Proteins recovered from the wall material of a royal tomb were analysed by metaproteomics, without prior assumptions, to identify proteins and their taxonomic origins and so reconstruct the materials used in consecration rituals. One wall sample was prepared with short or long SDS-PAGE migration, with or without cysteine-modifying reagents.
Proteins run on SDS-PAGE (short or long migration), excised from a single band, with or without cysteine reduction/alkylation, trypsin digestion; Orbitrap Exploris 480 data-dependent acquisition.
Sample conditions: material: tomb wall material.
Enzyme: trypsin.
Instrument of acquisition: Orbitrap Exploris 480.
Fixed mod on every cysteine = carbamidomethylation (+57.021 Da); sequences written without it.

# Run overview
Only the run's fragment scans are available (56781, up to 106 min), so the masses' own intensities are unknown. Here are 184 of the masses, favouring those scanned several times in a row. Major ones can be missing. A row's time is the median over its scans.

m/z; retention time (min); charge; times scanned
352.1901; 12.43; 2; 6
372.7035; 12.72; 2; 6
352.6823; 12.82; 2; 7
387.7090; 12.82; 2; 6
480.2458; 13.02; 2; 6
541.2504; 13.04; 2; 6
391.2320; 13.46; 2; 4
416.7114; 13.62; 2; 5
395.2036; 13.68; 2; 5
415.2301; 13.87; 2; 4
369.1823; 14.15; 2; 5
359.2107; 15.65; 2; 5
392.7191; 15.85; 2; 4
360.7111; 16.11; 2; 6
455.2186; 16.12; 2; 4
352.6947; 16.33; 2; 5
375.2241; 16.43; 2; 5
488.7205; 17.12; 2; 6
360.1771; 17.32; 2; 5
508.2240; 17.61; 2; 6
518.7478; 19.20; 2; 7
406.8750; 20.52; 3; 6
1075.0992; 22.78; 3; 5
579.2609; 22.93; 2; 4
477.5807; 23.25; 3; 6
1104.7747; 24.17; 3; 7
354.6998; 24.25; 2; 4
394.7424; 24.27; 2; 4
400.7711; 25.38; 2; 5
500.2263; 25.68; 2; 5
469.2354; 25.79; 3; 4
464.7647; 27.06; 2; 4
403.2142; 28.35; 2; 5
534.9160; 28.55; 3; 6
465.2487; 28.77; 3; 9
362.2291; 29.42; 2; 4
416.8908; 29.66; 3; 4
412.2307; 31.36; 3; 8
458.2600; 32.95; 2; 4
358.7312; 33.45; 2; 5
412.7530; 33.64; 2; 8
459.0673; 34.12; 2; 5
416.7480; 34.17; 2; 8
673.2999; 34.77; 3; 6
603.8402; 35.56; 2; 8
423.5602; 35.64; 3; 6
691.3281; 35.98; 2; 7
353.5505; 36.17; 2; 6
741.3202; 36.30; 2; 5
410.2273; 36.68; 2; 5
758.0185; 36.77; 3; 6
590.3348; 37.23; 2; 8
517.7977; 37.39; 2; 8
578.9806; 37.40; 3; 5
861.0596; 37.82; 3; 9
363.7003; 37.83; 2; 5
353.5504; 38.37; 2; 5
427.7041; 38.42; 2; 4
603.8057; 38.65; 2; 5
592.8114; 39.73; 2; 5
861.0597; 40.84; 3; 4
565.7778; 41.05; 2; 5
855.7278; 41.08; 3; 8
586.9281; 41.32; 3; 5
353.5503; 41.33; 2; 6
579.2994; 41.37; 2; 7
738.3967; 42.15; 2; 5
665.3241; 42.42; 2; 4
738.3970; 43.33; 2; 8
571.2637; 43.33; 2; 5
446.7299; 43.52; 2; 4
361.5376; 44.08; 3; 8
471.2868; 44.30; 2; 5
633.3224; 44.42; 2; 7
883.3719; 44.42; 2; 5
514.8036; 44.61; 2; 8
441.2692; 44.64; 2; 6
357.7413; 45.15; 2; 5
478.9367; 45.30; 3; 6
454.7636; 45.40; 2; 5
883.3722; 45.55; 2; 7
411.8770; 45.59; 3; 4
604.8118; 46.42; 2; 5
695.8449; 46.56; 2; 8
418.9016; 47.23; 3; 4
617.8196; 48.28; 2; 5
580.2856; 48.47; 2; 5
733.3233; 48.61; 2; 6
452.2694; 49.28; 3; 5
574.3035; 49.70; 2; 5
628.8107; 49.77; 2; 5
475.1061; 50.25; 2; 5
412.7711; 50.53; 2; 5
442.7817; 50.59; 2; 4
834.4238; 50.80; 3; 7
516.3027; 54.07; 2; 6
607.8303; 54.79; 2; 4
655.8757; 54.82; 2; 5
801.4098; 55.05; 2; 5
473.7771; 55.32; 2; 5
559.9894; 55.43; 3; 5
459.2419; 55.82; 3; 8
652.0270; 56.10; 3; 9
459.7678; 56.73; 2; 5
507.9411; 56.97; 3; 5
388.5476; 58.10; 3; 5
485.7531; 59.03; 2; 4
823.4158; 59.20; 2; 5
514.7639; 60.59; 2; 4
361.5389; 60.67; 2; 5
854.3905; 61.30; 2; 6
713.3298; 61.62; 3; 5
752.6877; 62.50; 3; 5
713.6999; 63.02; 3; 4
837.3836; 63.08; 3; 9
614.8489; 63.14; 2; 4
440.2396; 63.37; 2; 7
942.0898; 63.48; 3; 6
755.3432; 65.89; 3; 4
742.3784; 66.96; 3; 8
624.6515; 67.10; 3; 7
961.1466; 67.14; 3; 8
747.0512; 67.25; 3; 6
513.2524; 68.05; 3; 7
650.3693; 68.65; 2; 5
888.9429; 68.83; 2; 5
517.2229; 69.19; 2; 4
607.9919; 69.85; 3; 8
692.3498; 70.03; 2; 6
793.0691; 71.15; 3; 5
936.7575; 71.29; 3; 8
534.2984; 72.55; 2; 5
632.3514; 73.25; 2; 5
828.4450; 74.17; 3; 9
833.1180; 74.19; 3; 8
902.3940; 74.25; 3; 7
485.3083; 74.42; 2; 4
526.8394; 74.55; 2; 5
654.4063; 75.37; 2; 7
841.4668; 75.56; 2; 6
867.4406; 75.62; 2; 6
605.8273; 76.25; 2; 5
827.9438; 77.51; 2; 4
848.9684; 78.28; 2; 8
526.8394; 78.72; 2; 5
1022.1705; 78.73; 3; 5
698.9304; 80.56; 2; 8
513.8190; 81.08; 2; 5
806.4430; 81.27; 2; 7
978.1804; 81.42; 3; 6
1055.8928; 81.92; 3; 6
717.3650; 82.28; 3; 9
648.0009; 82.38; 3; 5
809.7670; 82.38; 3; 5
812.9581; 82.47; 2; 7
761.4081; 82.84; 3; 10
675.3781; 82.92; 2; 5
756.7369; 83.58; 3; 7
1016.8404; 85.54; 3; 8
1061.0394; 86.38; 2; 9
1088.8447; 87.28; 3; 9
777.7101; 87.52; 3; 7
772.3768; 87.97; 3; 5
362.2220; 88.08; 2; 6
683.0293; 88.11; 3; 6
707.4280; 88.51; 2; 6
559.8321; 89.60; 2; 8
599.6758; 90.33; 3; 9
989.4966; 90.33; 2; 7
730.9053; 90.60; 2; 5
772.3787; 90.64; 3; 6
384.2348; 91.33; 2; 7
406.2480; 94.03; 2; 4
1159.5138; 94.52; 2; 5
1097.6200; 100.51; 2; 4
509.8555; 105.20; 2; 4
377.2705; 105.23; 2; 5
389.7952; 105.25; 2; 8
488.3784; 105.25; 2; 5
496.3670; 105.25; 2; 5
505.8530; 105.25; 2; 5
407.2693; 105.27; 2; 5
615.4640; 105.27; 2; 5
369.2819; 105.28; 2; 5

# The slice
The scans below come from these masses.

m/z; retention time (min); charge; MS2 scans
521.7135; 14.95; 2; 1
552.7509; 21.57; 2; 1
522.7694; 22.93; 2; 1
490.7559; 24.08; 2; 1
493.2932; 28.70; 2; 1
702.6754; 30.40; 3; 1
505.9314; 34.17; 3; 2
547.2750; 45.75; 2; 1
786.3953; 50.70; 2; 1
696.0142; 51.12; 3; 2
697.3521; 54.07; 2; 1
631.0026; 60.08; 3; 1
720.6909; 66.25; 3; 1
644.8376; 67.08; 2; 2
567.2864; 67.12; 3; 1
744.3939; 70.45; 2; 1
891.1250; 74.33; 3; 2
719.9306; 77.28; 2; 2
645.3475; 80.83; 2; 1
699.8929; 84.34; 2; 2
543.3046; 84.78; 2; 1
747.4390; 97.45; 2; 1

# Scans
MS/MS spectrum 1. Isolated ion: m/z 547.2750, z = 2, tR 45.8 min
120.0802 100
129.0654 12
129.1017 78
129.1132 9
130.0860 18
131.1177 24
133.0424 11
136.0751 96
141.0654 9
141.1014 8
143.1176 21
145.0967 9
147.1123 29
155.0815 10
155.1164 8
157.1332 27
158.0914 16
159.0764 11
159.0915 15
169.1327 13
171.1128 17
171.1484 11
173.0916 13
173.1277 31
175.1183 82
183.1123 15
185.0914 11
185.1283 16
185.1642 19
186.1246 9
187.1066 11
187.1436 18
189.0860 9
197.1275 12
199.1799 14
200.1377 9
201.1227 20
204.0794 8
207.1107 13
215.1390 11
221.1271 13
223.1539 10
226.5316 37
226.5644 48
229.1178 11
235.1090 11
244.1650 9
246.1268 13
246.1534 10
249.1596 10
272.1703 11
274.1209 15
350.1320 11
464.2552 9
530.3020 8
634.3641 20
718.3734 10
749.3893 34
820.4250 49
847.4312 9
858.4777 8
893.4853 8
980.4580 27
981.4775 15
Peak annotations: 175.1183 is y1 +R, 246.1534 is y2 +A, 464.2552 is y4 +AF, 634.3641 is y6 +AV, 749.3893 is y7 +D, 820.4250 is y8 +A, 980.4580 is y9 +C, 274.1209 is b2 +IC, 158.0914 is y1-NH3, 246.1268 is a2, 120.0802 is F immonium, 129.1132 is R immonium, 133.0424 is C(cam) immonium
Plausible peptides:
#1 ICADAVAFAR (confidence 99%)

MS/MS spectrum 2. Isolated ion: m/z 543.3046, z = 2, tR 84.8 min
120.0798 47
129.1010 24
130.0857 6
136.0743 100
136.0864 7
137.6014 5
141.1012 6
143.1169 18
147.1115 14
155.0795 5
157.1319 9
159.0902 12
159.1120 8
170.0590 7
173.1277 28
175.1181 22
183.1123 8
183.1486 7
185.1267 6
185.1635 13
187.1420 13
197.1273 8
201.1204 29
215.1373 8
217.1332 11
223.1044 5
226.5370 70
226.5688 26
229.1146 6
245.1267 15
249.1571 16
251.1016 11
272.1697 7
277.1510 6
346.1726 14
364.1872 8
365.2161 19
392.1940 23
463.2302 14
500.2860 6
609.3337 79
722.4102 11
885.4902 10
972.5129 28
Peak annotations: 147.1115 is y1 +K, 365.2161 is y3 +FA, 609.3337 is y5 +PF, 722.4102 is y6 +L, 885.4902 is y7 +Y, 972.5129 is y8 +S, 201.1204 is b2 +LS, 364.1872 is b3 +Y, 129.1010 is y1-H2O, 130.0857 is y1-NH3, 183.1123 is b2-H2O, 346.1726 is b3-H2O, 173.1277 is a2, 217.1332 is int. PF-CO, 223.1044 is int. SY-CO, 245.1267 is int. PF, 249.1571 is int. YL-CO, 251.1016 is int. SY, 277.1510 is int. YL, 392.1940 is int. PFF, 463.2302 is int. PFFA, 120.0798 is F immonium, 136.0743 is Y immonium
Plausible peptides:
#1 LSYLPFFAK (confidence 99%)

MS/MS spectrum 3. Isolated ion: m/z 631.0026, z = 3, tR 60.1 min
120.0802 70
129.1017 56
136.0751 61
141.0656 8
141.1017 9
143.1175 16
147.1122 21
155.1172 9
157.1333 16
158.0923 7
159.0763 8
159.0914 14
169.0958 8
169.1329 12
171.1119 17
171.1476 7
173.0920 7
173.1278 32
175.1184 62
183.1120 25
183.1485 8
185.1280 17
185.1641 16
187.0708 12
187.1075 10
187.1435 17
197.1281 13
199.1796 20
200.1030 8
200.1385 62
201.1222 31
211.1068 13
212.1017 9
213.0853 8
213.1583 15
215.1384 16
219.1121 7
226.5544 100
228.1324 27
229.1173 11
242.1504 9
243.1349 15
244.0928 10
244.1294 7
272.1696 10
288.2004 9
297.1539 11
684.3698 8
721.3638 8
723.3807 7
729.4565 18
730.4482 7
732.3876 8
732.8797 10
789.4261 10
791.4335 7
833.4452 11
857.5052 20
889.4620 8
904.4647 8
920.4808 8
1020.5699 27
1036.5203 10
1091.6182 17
Peak annotations: 175.1184 is y1 +R, 729.4565 is y6, 857.5052 is y7 +Q, 1020.5699 is y8 +Y, 1091.6182 is y9 +A, 732.3876 is y12++ +EDQ, 228.1324 is b2 +NL, 158.0923 is y1-NH3, 723.3807 is y12-H2O++, 211.1068 is b2-NH3, 297.1539 is b3-H2O, 200.1385 is a2, 136.0751 is Y immonium
Plausible peptides:
#1 NLSIEDQAYQVDLVKR (confidence 90%)

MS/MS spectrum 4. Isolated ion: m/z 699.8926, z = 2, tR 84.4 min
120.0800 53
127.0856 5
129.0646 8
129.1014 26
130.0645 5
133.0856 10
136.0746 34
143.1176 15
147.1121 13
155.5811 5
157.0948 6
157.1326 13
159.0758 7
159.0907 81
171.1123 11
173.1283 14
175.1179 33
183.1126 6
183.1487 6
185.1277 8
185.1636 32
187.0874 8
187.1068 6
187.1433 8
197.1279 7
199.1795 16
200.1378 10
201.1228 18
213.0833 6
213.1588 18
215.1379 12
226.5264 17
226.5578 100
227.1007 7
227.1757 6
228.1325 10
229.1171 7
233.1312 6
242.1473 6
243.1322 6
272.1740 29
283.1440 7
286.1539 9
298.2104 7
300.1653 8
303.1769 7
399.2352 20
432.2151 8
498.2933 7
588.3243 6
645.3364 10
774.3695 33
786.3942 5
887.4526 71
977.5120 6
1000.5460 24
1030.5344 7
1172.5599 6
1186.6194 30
Peak annotations: no assignments
Plausible peptides: none found

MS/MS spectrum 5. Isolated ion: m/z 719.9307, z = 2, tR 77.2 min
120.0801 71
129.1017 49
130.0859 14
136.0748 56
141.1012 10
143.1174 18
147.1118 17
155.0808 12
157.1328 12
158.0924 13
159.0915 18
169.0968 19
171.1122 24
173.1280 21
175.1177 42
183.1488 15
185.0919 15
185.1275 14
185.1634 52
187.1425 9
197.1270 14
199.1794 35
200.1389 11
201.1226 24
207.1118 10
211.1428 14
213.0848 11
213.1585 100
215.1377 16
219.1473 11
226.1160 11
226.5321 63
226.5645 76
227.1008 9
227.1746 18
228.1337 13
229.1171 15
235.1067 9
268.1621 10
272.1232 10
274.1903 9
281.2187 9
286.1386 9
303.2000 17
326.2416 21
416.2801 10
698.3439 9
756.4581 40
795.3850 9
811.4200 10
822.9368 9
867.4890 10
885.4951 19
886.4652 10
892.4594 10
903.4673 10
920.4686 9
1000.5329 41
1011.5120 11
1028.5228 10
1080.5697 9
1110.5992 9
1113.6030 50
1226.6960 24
Peak annotations: 147.1118 is y1 +K, 303.2000 is y3 +GV, 416.2801 is y4 +L, 756.4581 is y8, 885.4951 is y9 +E, 1000.5329 is y10 +D, 1113.6030 is y11 +L, 1226.6960 is y12 +I, 213.1585 is b2 +VL, 326.2416 is b3 +I, 129.1017 is y1-H2O, 130.0859 is y1-NH3, 867.4890 is y9-H2O, 185.1634 is a2
Plausible peptides:
#1 VLILDEPTAALGVK (confidence 99%)

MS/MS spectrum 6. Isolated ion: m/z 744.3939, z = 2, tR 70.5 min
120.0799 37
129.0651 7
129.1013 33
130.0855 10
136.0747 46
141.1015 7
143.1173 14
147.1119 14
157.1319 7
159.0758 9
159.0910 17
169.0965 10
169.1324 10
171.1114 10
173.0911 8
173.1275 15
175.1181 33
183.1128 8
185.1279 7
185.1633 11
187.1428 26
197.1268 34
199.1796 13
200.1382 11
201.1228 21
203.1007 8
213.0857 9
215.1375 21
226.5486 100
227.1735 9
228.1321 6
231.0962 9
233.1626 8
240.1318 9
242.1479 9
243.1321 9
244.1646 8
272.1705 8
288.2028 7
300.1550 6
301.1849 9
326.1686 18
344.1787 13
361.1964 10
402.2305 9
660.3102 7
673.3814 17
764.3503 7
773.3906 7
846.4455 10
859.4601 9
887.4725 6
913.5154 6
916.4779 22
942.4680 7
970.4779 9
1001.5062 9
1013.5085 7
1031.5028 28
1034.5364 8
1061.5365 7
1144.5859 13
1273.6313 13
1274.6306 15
Peak annotations: 147.1119 is y1 +K, 244.1646 is y2 +P, 301.1849 is y3 +G, 402.2305 is y4 +T, 673.3814 is y7 +GTL, 859.4601 is y8 +W, 916.4779 is y9 +G, 1031.5028 is y10 +D, 1144.5859 is y11 +I, 1273.6313 is y12 +E, 215.1375 is b2 +IT, 344.1787 is b3 +E, 129.1013 is y1-H2O, 130.0855 is y1-NH3, 197.1268 is b2-H2O, 326.1686 is b3-H2O, 187.1428 is a2, 159.0910 is W immonium, 1274.6306 is y12 isotope
Plausible peptides:
#1 ITEIDGWGTLTGPK (confidence 99%)

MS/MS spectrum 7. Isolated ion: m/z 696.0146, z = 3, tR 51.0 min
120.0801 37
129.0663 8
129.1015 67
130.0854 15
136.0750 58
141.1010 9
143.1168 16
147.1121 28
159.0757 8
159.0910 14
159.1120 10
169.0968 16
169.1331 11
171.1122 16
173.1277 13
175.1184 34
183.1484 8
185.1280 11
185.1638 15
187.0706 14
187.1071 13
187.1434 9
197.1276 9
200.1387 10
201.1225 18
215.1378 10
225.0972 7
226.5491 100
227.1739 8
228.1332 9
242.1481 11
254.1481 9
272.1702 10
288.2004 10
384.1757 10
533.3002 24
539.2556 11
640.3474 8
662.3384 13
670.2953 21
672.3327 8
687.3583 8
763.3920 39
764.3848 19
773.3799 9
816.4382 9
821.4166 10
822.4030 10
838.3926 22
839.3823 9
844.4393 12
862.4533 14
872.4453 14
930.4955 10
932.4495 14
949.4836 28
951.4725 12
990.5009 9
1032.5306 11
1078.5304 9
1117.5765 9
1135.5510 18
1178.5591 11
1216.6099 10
Peak annotations: 175.1184 is y1 +R, 533.3002 is y5, 662.3384 is y6 +E, 763.3920 is y7 +T, 862.4533 is y8 +V, 949.4836 is y9 +S, 1078.5304 is y10 +E, 1135.5510 is y11 +G, 225.0972 is b2 +SH, 539.2556 is b5 +SVQ, 670.2953 is b6 +M, 384.1757 is b7++ +P, 838.3926 is b8 +A, 951.4725 is b9 +L, 844.4393 is y8-H2O, 932.4495 is y9-NH3, 242.1481 is int. ALG
Plausible peptides:
#1 SHSVQMPALGESVTEGTVTR (confidence 99%)

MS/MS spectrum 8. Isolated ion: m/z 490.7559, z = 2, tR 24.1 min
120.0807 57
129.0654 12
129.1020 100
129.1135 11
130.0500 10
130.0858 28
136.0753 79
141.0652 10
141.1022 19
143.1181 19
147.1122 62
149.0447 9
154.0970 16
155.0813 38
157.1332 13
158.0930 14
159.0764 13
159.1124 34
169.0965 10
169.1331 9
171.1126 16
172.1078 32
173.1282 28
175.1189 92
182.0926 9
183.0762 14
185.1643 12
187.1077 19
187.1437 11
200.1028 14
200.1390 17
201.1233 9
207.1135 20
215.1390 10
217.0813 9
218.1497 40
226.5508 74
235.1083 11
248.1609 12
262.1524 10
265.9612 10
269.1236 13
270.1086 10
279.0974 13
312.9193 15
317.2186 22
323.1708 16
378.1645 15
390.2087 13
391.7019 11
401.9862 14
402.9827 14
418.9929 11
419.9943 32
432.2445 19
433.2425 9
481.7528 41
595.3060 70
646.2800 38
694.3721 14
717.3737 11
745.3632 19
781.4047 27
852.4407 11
Peak annotations: 147.1122 is y1 +K, 218.1497 is y2 +A, 317.2186 is y3 +V, 432.2445 is y4 +D, 595.3060 is y5 +Y, 694.3721 is y6 +V, 781.4047 is y7 +S, 852.4407 is y8 +A, 200.1028 is b2 +QA, 129.1020 is y1-H2O, 130.0858 is y1-NH3, 200.1390 is y2-H2O, 201.1233 is y2-NH3, 182.0926 is b2-H2O, 183.0762 is b2-NH3, 269.1236 is b3-H2O, 270.1086 is b3-NH3, 646.2800 is b6-H2O, 172.1078 is a2, 481.7528 is precursor-H2O++, 378.1645 is int. VYD, 136.0753 is Y immonium
Plausible peptides:
#1 QASVYDVAK (confidence 99%)

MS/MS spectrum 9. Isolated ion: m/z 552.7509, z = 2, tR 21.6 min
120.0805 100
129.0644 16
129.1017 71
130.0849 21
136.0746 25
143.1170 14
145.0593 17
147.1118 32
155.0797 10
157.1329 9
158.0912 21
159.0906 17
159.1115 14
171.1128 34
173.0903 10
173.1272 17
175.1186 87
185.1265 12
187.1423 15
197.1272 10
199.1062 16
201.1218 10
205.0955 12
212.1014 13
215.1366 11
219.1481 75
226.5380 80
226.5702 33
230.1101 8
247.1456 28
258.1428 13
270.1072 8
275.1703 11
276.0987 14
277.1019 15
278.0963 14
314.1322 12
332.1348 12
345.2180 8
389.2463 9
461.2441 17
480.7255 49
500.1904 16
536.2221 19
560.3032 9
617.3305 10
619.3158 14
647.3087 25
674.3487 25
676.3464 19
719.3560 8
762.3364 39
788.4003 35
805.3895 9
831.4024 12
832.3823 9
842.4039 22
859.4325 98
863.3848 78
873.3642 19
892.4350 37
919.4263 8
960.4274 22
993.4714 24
Peak annotations: 147.1118 is y1 +K, 275.1703 is y2 +Q, 461.2441 is y3 +W, 647.3087 is y5 +AD, 762.3364 is y6 +D, 863.3848 is y7 +T, 960.4274 is y8 +P, 480.7255 is y8++, 145.0593 is b2 +GS, 129.1017 is y1-H2O, 130.0849 is y1-NH3, 258.1428 is y2-NH3, 314.1322 is int. PTD, 159.0906 is W immonium
Plausible peptides:
#1 GSPTDADWQK (confidence 99%)

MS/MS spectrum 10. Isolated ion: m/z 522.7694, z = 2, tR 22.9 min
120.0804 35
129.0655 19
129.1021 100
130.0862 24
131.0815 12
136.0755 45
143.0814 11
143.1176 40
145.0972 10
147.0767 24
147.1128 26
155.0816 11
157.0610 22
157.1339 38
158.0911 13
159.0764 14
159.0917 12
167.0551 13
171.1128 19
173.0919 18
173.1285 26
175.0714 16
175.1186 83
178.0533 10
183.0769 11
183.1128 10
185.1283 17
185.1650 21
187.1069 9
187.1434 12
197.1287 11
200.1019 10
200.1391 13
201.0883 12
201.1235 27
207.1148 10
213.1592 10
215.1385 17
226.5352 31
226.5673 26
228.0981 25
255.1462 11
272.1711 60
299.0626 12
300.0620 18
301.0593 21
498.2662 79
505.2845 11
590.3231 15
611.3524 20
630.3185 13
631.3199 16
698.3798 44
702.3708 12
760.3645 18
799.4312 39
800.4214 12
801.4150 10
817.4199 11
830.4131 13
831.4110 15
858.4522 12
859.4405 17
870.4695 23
Peak annotations: 175.1186 is y1 +R, 272.1711 is y2 +P, 498.2662 is y4 +PE, 611.3524 is y5 +L, 698.3798 is y6 +S, 799.4312 is y7 +T, 870.4695 is y8 +A, 175.0714 is b2 +SS, 158.0911 is y1-NH3, 255.1462 is y2-NH3, 157.0610 is b2-H2O, 228.0981 is b3-H2O, 147.0767 is a2
Plausible peptides:
#1 SSATSLPEPR (confidence 98%)

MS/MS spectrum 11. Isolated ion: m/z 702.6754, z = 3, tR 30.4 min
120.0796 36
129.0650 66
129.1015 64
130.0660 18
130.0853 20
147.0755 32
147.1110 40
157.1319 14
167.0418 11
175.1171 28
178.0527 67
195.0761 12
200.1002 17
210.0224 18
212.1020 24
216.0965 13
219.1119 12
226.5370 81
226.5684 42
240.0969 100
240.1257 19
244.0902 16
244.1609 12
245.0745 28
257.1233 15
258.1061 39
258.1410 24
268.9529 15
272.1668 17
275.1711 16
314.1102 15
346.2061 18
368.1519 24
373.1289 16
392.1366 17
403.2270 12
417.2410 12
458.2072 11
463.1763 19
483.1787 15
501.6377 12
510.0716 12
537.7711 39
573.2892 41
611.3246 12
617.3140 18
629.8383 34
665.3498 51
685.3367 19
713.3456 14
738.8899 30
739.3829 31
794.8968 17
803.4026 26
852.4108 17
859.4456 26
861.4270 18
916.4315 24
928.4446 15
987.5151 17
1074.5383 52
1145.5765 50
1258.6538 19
Peak annotations: 147.1110 is y1 +K, 275.1711 is y2 +Q, 346.2061 is y3 +A, 417.2410 is y4 +A, 617.3140 is y6 +AE, 859.4456 is y8 +NK, 987.5151 is y9 +Q, 1074.5383 is y10 +S, 537.7711 is y10++, 1145.5765 is y11 +A, 573.2892 is y11++, 245.0745 is b2 +DE, 373.1289 is b3 +Q, 916.4315 is b17++, 129.1015 is y1-H2O, 130.0853 is y1-NH3, 258.1410 is y2-NH3, 120.0796 is F immonium
Plausible peptides:
#1 DEQDRFAVASQNKAEAAQK (confidence 99%)

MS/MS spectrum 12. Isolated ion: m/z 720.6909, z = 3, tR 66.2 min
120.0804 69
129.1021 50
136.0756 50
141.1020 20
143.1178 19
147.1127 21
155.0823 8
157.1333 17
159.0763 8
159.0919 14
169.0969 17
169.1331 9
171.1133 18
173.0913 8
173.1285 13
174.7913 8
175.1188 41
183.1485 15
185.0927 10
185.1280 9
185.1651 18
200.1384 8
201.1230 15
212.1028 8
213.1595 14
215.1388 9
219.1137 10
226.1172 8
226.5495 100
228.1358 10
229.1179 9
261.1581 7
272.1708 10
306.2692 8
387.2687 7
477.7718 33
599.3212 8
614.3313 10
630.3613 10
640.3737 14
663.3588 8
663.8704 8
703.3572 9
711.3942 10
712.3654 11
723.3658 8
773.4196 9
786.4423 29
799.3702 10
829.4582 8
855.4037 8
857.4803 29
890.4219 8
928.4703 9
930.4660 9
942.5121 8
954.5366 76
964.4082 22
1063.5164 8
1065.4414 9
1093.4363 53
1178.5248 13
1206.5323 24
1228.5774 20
Peak annotations: 175.1188 is y1 +R, 387.2687 is y3 +LV, 630.3613 is y5 +NE, 786.4423 is y7 +GV, 857.4803 is y8 +A, 954.5366 is y9 +P, 477.7718 is y9++, 964.4082 is b8, 1093.4363 is b9 +E, 1206.5323 is b10 +L, 1065.4414 is a9, 1178.5248 is a10, 226.1172 is int. PAG, 228.1358 is int. AGV, 120.0804 is F immonium
Plausible peptides:
#1 VFSREDDDELPAGVNELVR (confidence 90%)

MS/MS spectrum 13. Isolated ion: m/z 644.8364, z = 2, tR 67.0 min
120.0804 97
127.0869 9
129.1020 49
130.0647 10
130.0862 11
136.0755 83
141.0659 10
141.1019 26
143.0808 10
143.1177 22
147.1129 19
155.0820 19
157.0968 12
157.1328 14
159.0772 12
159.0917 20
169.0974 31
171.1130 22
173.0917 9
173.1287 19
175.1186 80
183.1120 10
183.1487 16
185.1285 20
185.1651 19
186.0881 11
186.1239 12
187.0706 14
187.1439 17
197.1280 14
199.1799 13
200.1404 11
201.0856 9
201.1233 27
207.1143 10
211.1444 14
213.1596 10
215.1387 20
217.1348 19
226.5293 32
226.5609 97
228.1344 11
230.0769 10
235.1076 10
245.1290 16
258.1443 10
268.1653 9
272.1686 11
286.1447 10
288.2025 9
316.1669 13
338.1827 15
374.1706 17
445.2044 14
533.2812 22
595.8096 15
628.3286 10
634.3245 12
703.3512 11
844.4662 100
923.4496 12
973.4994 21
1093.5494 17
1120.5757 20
Peak annotations: 175.1186 is y1 +R, 533.2812 is y5, 634.3245 is y6 +T, 844.4662 is y8 +PL, 973.4994 is y9 +E, 1120.5757 is y10 +F, 169.0974 is b2 +AP, 316.1669 is b3 +F, 445.2044 is b4 +E, 141.1019 is a2, 374.1706 is int. PFE, 120.0804 is F immonium
Plausible peptides:
#1 APFEPLTPGGFR (confidence 99%)

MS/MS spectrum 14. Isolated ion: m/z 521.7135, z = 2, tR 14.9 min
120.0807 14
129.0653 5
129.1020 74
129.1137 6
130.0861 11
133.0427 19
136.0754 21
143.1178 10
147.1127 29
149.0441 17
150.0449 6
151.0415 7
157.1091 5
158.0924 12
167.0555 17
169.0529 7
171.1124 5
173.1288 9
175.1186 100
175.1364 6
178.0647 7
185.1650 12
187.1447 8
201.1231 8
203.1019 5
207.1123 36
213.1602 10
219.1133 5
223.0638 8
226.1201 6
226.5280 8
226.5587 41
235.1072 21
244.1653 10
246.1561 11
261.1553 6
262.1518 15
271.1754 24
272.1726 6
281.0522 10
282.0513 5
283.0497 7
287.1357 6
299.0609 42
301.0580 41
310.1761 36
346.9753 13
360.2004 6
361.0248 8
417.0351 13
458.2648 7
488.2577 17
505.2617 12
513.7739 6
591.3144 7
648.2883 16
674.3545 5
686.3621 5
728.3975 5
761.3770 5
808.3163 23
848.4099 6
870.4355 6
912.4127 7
Peak annotations: 175.1186 is y1 +R, 246.1561 is y2 +A, 360.2004 is y4 +GG, 488.2577 is y6 +GA, 648.2883 is y7 +C, 808.3163 is y8 +C, 235.1072 is b2 +SF, 157.1091 is y1-H2O, 158.0924 is y1-NH3, 207.1123 is a2, 120.0807 is F immonium, 129.1137 is R immonium, 133.0427 is C(cam) immonium
Plausible peptides:
#1 SFCCGAGGAR (confidence 90%)

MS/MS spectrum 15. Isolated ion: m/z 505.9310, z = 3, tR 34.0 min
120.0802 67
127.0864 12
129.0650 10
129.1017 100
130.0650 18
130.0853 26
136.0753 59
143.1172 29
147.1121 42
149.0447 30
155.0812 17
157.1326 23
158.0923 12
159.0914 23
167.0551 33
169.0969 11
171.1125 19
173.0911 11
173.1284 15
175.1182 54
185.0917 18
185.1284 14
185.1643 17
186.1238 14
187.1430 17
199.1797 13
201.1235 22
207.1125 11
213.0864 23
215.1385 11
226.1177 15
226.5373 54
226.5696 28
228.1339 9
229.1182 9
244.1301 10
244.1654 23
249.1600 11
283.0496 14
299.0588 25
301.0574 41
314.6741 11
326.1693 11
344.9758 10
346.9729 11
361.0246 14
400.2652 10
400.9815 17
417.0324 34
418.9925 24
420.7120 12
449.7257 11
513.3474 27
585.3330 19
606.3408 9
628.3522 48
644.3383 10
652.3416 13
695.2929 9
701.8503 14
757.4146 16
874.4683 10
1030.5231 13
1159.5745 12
Peak annotations: 147.1121 is y1 +K, 244.1654 is y2 +P, 400.2652 is y3 +R, 513.3474 is y4 +I, 757.4146 is y6 +ED, 1030.5231 is y8 +SW, 1159.5745 is y9 +E, 644.3383 is y10++ +K, 701.8503 is y11++ +D, 229.1182 is b2 +ID, 129.1017 is y1-H2O, 130.0853 is y1-NH3, 201.1235 is a2, 159.0914 is W immonium
Plausible peptides:
#1 IDKESWEDIRPK (confidence 99%)

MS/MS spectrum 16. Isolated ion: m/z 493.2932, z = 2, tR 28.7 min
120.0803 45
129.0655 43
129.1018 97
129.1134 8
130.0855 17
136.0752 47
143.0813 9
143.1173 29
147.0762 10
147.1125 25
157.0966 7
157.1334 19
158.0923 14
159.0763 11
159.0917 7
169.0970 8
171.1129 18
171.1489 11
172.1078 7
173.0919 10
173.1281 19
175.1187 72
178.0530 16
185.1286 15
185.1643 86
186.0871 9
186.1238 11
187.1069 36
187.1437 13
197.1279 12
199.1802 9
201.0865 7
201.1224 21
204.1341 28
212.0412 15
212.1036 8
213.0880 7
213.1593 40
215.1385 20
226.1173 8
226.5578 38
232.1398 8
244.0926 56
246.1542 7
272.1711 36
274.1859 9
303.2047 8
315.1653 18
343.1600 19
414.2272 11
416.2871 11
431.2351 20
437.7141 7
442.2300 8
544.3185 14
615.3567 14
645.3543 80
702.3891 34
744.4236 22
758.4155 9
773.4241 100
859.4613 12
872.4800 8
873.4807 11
Peak annotations: 175.1187 is y1 +R, 246.1542 is y2 +A, 431.2351 is y4 +AN, 544.3185 is y5 +I, 615.3567 is y6 +A, 702.3891 is y7 +S, 773.4241 is y8 +A, 213.1593 is b2 +LV, 158.0923 is y1-NH3, 185.1643 is a2, 129.1134 is R immonium
Plausible peptides:
#1 LVASAIANAR (confidence 99%)

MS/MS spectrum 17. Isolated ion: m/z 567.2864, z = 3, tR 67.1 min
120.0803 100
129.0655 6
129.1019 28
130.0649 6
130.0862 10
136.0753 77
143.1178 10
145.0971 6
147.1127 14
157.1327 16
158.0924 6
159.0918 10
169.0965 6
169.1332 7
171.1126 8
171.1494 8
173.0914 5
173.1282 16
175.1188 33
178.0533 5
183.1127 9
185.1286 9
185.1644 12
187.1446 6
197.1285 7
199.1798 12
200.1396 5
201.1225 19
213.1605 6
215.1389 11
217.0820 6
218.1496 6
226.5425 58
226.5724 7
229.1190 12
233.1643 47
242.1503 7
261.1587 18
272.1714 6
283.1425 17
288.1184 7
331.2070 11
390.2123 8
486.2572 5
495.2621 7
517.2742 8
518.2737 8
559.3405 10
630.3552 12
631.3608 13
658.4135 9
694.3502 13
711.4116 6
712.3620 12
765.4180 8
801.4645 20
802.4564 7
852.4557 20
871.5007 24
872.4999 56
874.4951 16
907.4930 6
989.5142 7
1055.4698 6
Peak annotations: 175.1188 is y1 +R, 765.4180 is y6, 852.4557 is y7 +S, 171.1126 is b2 +IG, 631.3608 is b7, 517.2742 is b11++, 712.3620 is b14++ +GWF, 158.0924 is y1-NH3, 143.1178 is a2, 200.1396 is a3, 120.0803 is F immonium, 159.0918 is W immonium
Plausible peptides:
#1 IGGGKAFDTSVGWFTR as its M+1 isotope (confidence 40%)
#2 YLAEHPDLIEETAAK (confidence 15%)
#3 other (confidence 45%)
The evidence is split between these peptides.

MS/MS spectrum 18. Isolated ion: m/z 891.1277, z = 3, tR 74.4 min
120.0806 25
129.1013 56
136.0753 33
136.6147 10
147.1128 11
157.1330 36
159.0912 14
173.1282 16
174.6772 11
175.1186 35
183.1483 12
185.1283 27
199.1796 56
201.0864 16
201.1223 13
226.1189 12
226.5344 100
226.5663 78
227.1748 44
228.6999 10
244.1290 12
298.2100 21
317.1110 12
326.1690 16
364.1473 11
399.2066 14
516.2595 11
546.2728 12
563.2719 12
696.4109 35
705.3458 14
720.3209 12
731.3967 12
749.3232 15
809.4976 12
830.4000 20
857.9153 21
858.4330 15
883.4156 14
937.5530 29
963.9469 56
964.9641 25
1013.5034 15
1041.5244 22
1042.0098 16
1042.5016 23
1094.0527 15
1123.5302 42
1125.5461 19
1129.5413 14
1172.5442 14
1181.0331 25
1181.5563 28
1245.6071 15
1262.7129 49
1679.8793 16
Peak annotations: 175.1186 is y1 +R, 399.2066 is y3 +SH, 696.4109 is y6 +ALL, 809.4976 is y7 +I, 937.5530 is y8 +Q, 1262.7129 is y11 +PEV, 1679.8793 is y16, 1041.5244 is y20++, 227.1748 is b2 +II, 298.2100 is b3 +A, 199.1796 is a2, 326.1690 is int. PEV, 364.1473 is int. AEY, 136.0753 is Y immonium
Plausible peptides:
#1 IIAEYATTEGDTGSPEVQIALLSHR (confidence 90%)

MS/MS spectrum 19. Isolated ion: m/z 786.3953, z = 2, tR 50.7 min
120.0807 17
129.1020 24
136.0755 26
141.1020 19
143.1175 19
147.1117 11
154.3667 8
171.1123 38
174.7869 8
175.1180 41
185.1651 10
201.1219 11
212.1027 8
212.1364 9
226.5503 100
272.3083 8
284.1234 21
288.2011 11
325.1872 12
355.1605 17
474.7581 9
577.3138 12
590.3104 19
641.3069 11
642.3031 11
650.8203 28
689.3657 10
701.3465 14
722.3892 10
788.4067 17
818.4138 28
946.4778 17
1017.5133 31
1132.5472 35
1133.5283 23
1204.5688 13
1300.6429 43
Peak annotations: 175.1180 is y1 +R, 288.2011 is y2 +L, 590.3104 is y5 +CAA, 689.3657 is y6 +V, 818.4138 is y7 +E, 946.4778 is y8 +Q, 1017.5133 is y9 +A, 1132.5472 is y10 +D, 1300.6429 is y12 +PA, 650.8203 is y12++, 701.3465 is y13++ +T, 171.1123 is b2 +VA, 642.3031 is y12-NH3++, 143.1175 is a2, 284.1234 is int. PAD, 355.1605 is int. PADA
Plausible peptides:
#1 VATPADAQEVCAALR (confidence 99%)

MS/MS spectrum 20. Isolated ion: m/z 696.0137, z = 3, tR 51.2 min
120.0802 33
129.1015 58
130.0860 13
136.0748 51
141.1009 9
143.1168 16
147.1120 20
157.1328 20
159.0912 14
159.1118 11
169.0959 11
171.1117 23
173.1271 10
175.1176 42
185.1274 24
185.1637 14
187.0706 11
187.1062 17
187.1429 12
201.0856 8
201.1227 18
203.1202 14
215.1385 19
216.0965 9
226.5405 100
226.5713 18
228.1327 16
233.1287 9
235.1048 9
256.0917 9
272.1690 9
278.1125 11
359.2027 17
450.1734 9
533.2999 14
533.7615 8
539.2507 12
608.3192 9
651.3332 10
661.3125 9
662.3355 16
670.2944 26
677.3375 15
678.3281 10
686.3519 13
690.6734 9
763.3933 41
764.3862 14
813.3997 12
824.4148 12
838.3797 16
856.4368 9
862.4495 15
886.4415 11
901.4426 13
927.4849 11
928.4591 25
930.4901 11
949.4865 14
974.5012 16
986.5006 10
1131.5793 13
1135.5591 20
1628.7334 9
Same precursor as scan 7 and at about the same time. The peaks in common include that scan's b8, y1, y5, y6, y7, y8, y9 and y11.
Peak annotations: 175.1176 is y1 +R, 533.2999 is y5, 662.3355 is y6 +E, 763.3933 is y7 +T, 862.4495 is y8 +V, 949.4865 is y9 +S, 1135.5591 is y11 +GE, 539.2507 is b5, 670.2944 is b6 +M, 838.3797 is b8 +PA, 651.3332 is y13-H2O++
Plausible peptides:
#1 SHSVQMPALGESVTEGTVTR (confidence 99%)

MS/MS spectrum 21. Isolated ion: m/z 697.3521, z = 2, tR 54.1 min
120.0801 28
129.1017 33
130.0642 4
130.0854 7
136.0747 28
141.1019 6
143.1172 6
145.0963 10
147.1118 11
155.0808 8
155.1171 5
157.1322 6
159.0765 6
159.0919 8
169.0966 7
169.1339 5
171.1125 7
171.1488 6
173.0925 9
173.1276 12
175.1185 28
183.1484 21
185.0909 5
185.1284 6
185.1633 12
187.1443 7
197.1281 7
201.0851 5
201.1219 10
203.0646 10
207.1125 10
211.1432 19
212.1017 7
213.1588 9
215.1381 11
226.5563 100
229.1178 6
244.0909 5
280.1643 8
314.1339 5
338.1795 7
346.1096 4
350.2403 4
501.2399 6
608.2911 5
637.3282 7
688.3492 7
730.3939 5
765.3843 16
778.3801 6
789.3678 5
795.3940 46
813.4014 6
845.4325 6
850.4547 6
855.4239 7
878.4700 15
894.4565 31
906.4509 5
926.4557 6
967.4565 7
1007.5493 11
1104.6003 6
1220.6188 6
Peak annotations: 175.1185 is y1 +R, 338.1795 is y2 +Y, 637.3282 is y5 +GIE, 795.3940 is y7 +GT, 894.4565 is y8 +V, 1007.5493 is y9 +L, 1104.6003 is y10 +P, 203.0646 is b2 +SD, 778.3801 is y7-NH3, 688.3492 is precursor-H2O++, 136.0747 is Y immonium
Plausible peptides:
#1 SDSPLVGTGIEYR (confidence 99%)

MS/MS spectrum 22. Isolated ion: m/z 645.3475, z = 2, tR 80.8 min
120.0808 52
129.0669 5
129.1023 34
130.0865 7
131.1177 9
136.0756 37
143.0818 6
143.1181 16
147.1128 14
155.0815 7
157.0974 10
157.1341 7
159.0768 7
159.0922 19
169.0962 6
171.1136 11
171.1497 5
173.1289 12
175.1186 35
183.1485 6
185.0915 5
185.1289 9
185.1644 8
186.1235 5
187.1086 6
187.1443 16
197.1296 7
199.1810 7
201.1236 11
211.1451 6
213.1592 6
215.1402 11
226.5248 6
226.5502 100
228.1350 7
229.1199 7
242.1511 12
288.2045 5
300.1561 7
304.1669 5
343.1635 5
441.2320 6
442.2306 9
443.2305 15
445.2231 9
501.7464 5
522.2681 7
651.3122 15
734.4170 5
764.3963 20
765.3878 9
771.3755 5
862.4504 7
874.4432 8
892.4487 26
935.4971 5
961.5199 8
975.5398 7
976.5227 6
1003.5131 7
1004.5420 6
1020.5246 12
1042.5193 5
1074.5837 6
Peak annotations: 175.1186 is y1 +R, 304.1669 is y2 +E, 522.2681 is y4 +AF, 651.3122 is y5 +E, 764.3963 is y6 +L, 892.4487 is y7 +Q, 1020.5246 is y8 +Q, 157.0974 is b2 +GV, 874.4432 is y7-H2O, 501.7464 is y8-H2O++, 129.1023 is a2, 442.2306 is int. QLEA, 120.0808 is F immonium
Plausible peptides:
#1 GVLQQLEAFER (confidence 99%)

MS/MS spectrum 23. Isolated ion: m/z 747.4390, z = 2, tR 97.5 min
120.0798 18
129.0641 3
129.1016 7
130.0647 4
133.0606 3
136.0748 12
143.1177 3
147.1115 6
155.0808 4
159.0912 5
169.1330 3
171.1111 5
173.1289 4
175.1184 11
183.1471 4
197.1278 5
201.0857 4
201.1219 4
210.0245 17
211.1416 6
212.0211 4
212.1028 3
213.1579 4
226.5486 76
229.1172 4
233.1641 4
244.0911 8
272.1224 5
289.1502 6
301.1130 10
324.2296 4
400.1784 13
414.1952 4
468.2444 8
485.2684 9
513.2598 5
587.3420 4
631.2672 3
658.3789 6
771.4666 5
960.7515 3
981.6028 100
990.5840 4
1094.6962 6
Peak annotations: 175.1184 is y1 +R, 587.3420 is y5, 658.3789 is y6 +A, 771.4666 is y7 +I, 981.6028 is y9 +PI, 1094.6962 is y10 +I, 272.1224 is b3 +VGD, 400.1784 is b4 +Q, 513.2598 is b5 +I, 129.1016 is a2, 485.2684 is a5, 301.1130 is int. GDQ, 414.1952 is int. GDQI
Plausible peptides:
#1 VGDQIPIIAGLLER (confidence 99%)

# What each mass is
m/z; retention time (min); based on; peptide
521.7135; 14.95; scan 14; SFCCGAGGAR
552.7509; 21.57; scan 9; GSPTDADWQK
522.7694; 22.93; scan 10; SSATSLPEPR
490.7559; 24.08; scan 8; QASVYDVAK
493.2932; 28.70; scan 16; LVASAIANAR
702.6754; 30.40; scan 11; DEQDRFAVASQNKAEAAQK
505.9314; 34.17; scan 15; IDKESWEDIRPK
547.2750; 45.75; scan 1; ICADAVAFAR
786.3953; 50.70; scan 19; VATPADAQEVCAALR
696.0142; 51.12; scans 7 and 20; SHSVQMPALGESVTEGTVTR
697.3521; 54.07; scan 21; SDSPLVGTGIEYR
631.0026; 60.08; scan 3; NLSIEDQAYQVDLVKR
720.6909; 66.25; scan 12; VFSREDDDELPAGVNELVR
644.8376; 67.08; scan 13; APFEPLTPGGFR
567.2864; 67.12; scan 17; IGGGKAFDTSVGWFTR as its M+1 isotope (only a guess)
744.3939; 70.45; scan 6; ITEIDGWGTLTGPK
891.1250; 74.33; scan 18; IIAEYATTEGDTGSPEVQIALLSHR
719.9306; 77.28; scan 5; VLILDEPTAALGVK
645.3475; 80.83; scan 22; GVLQQLEAFER
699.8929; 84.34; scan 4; no label
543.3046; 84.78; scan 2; LSYLPFFAK
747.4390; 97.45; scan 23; VGDQIPIIAGLLER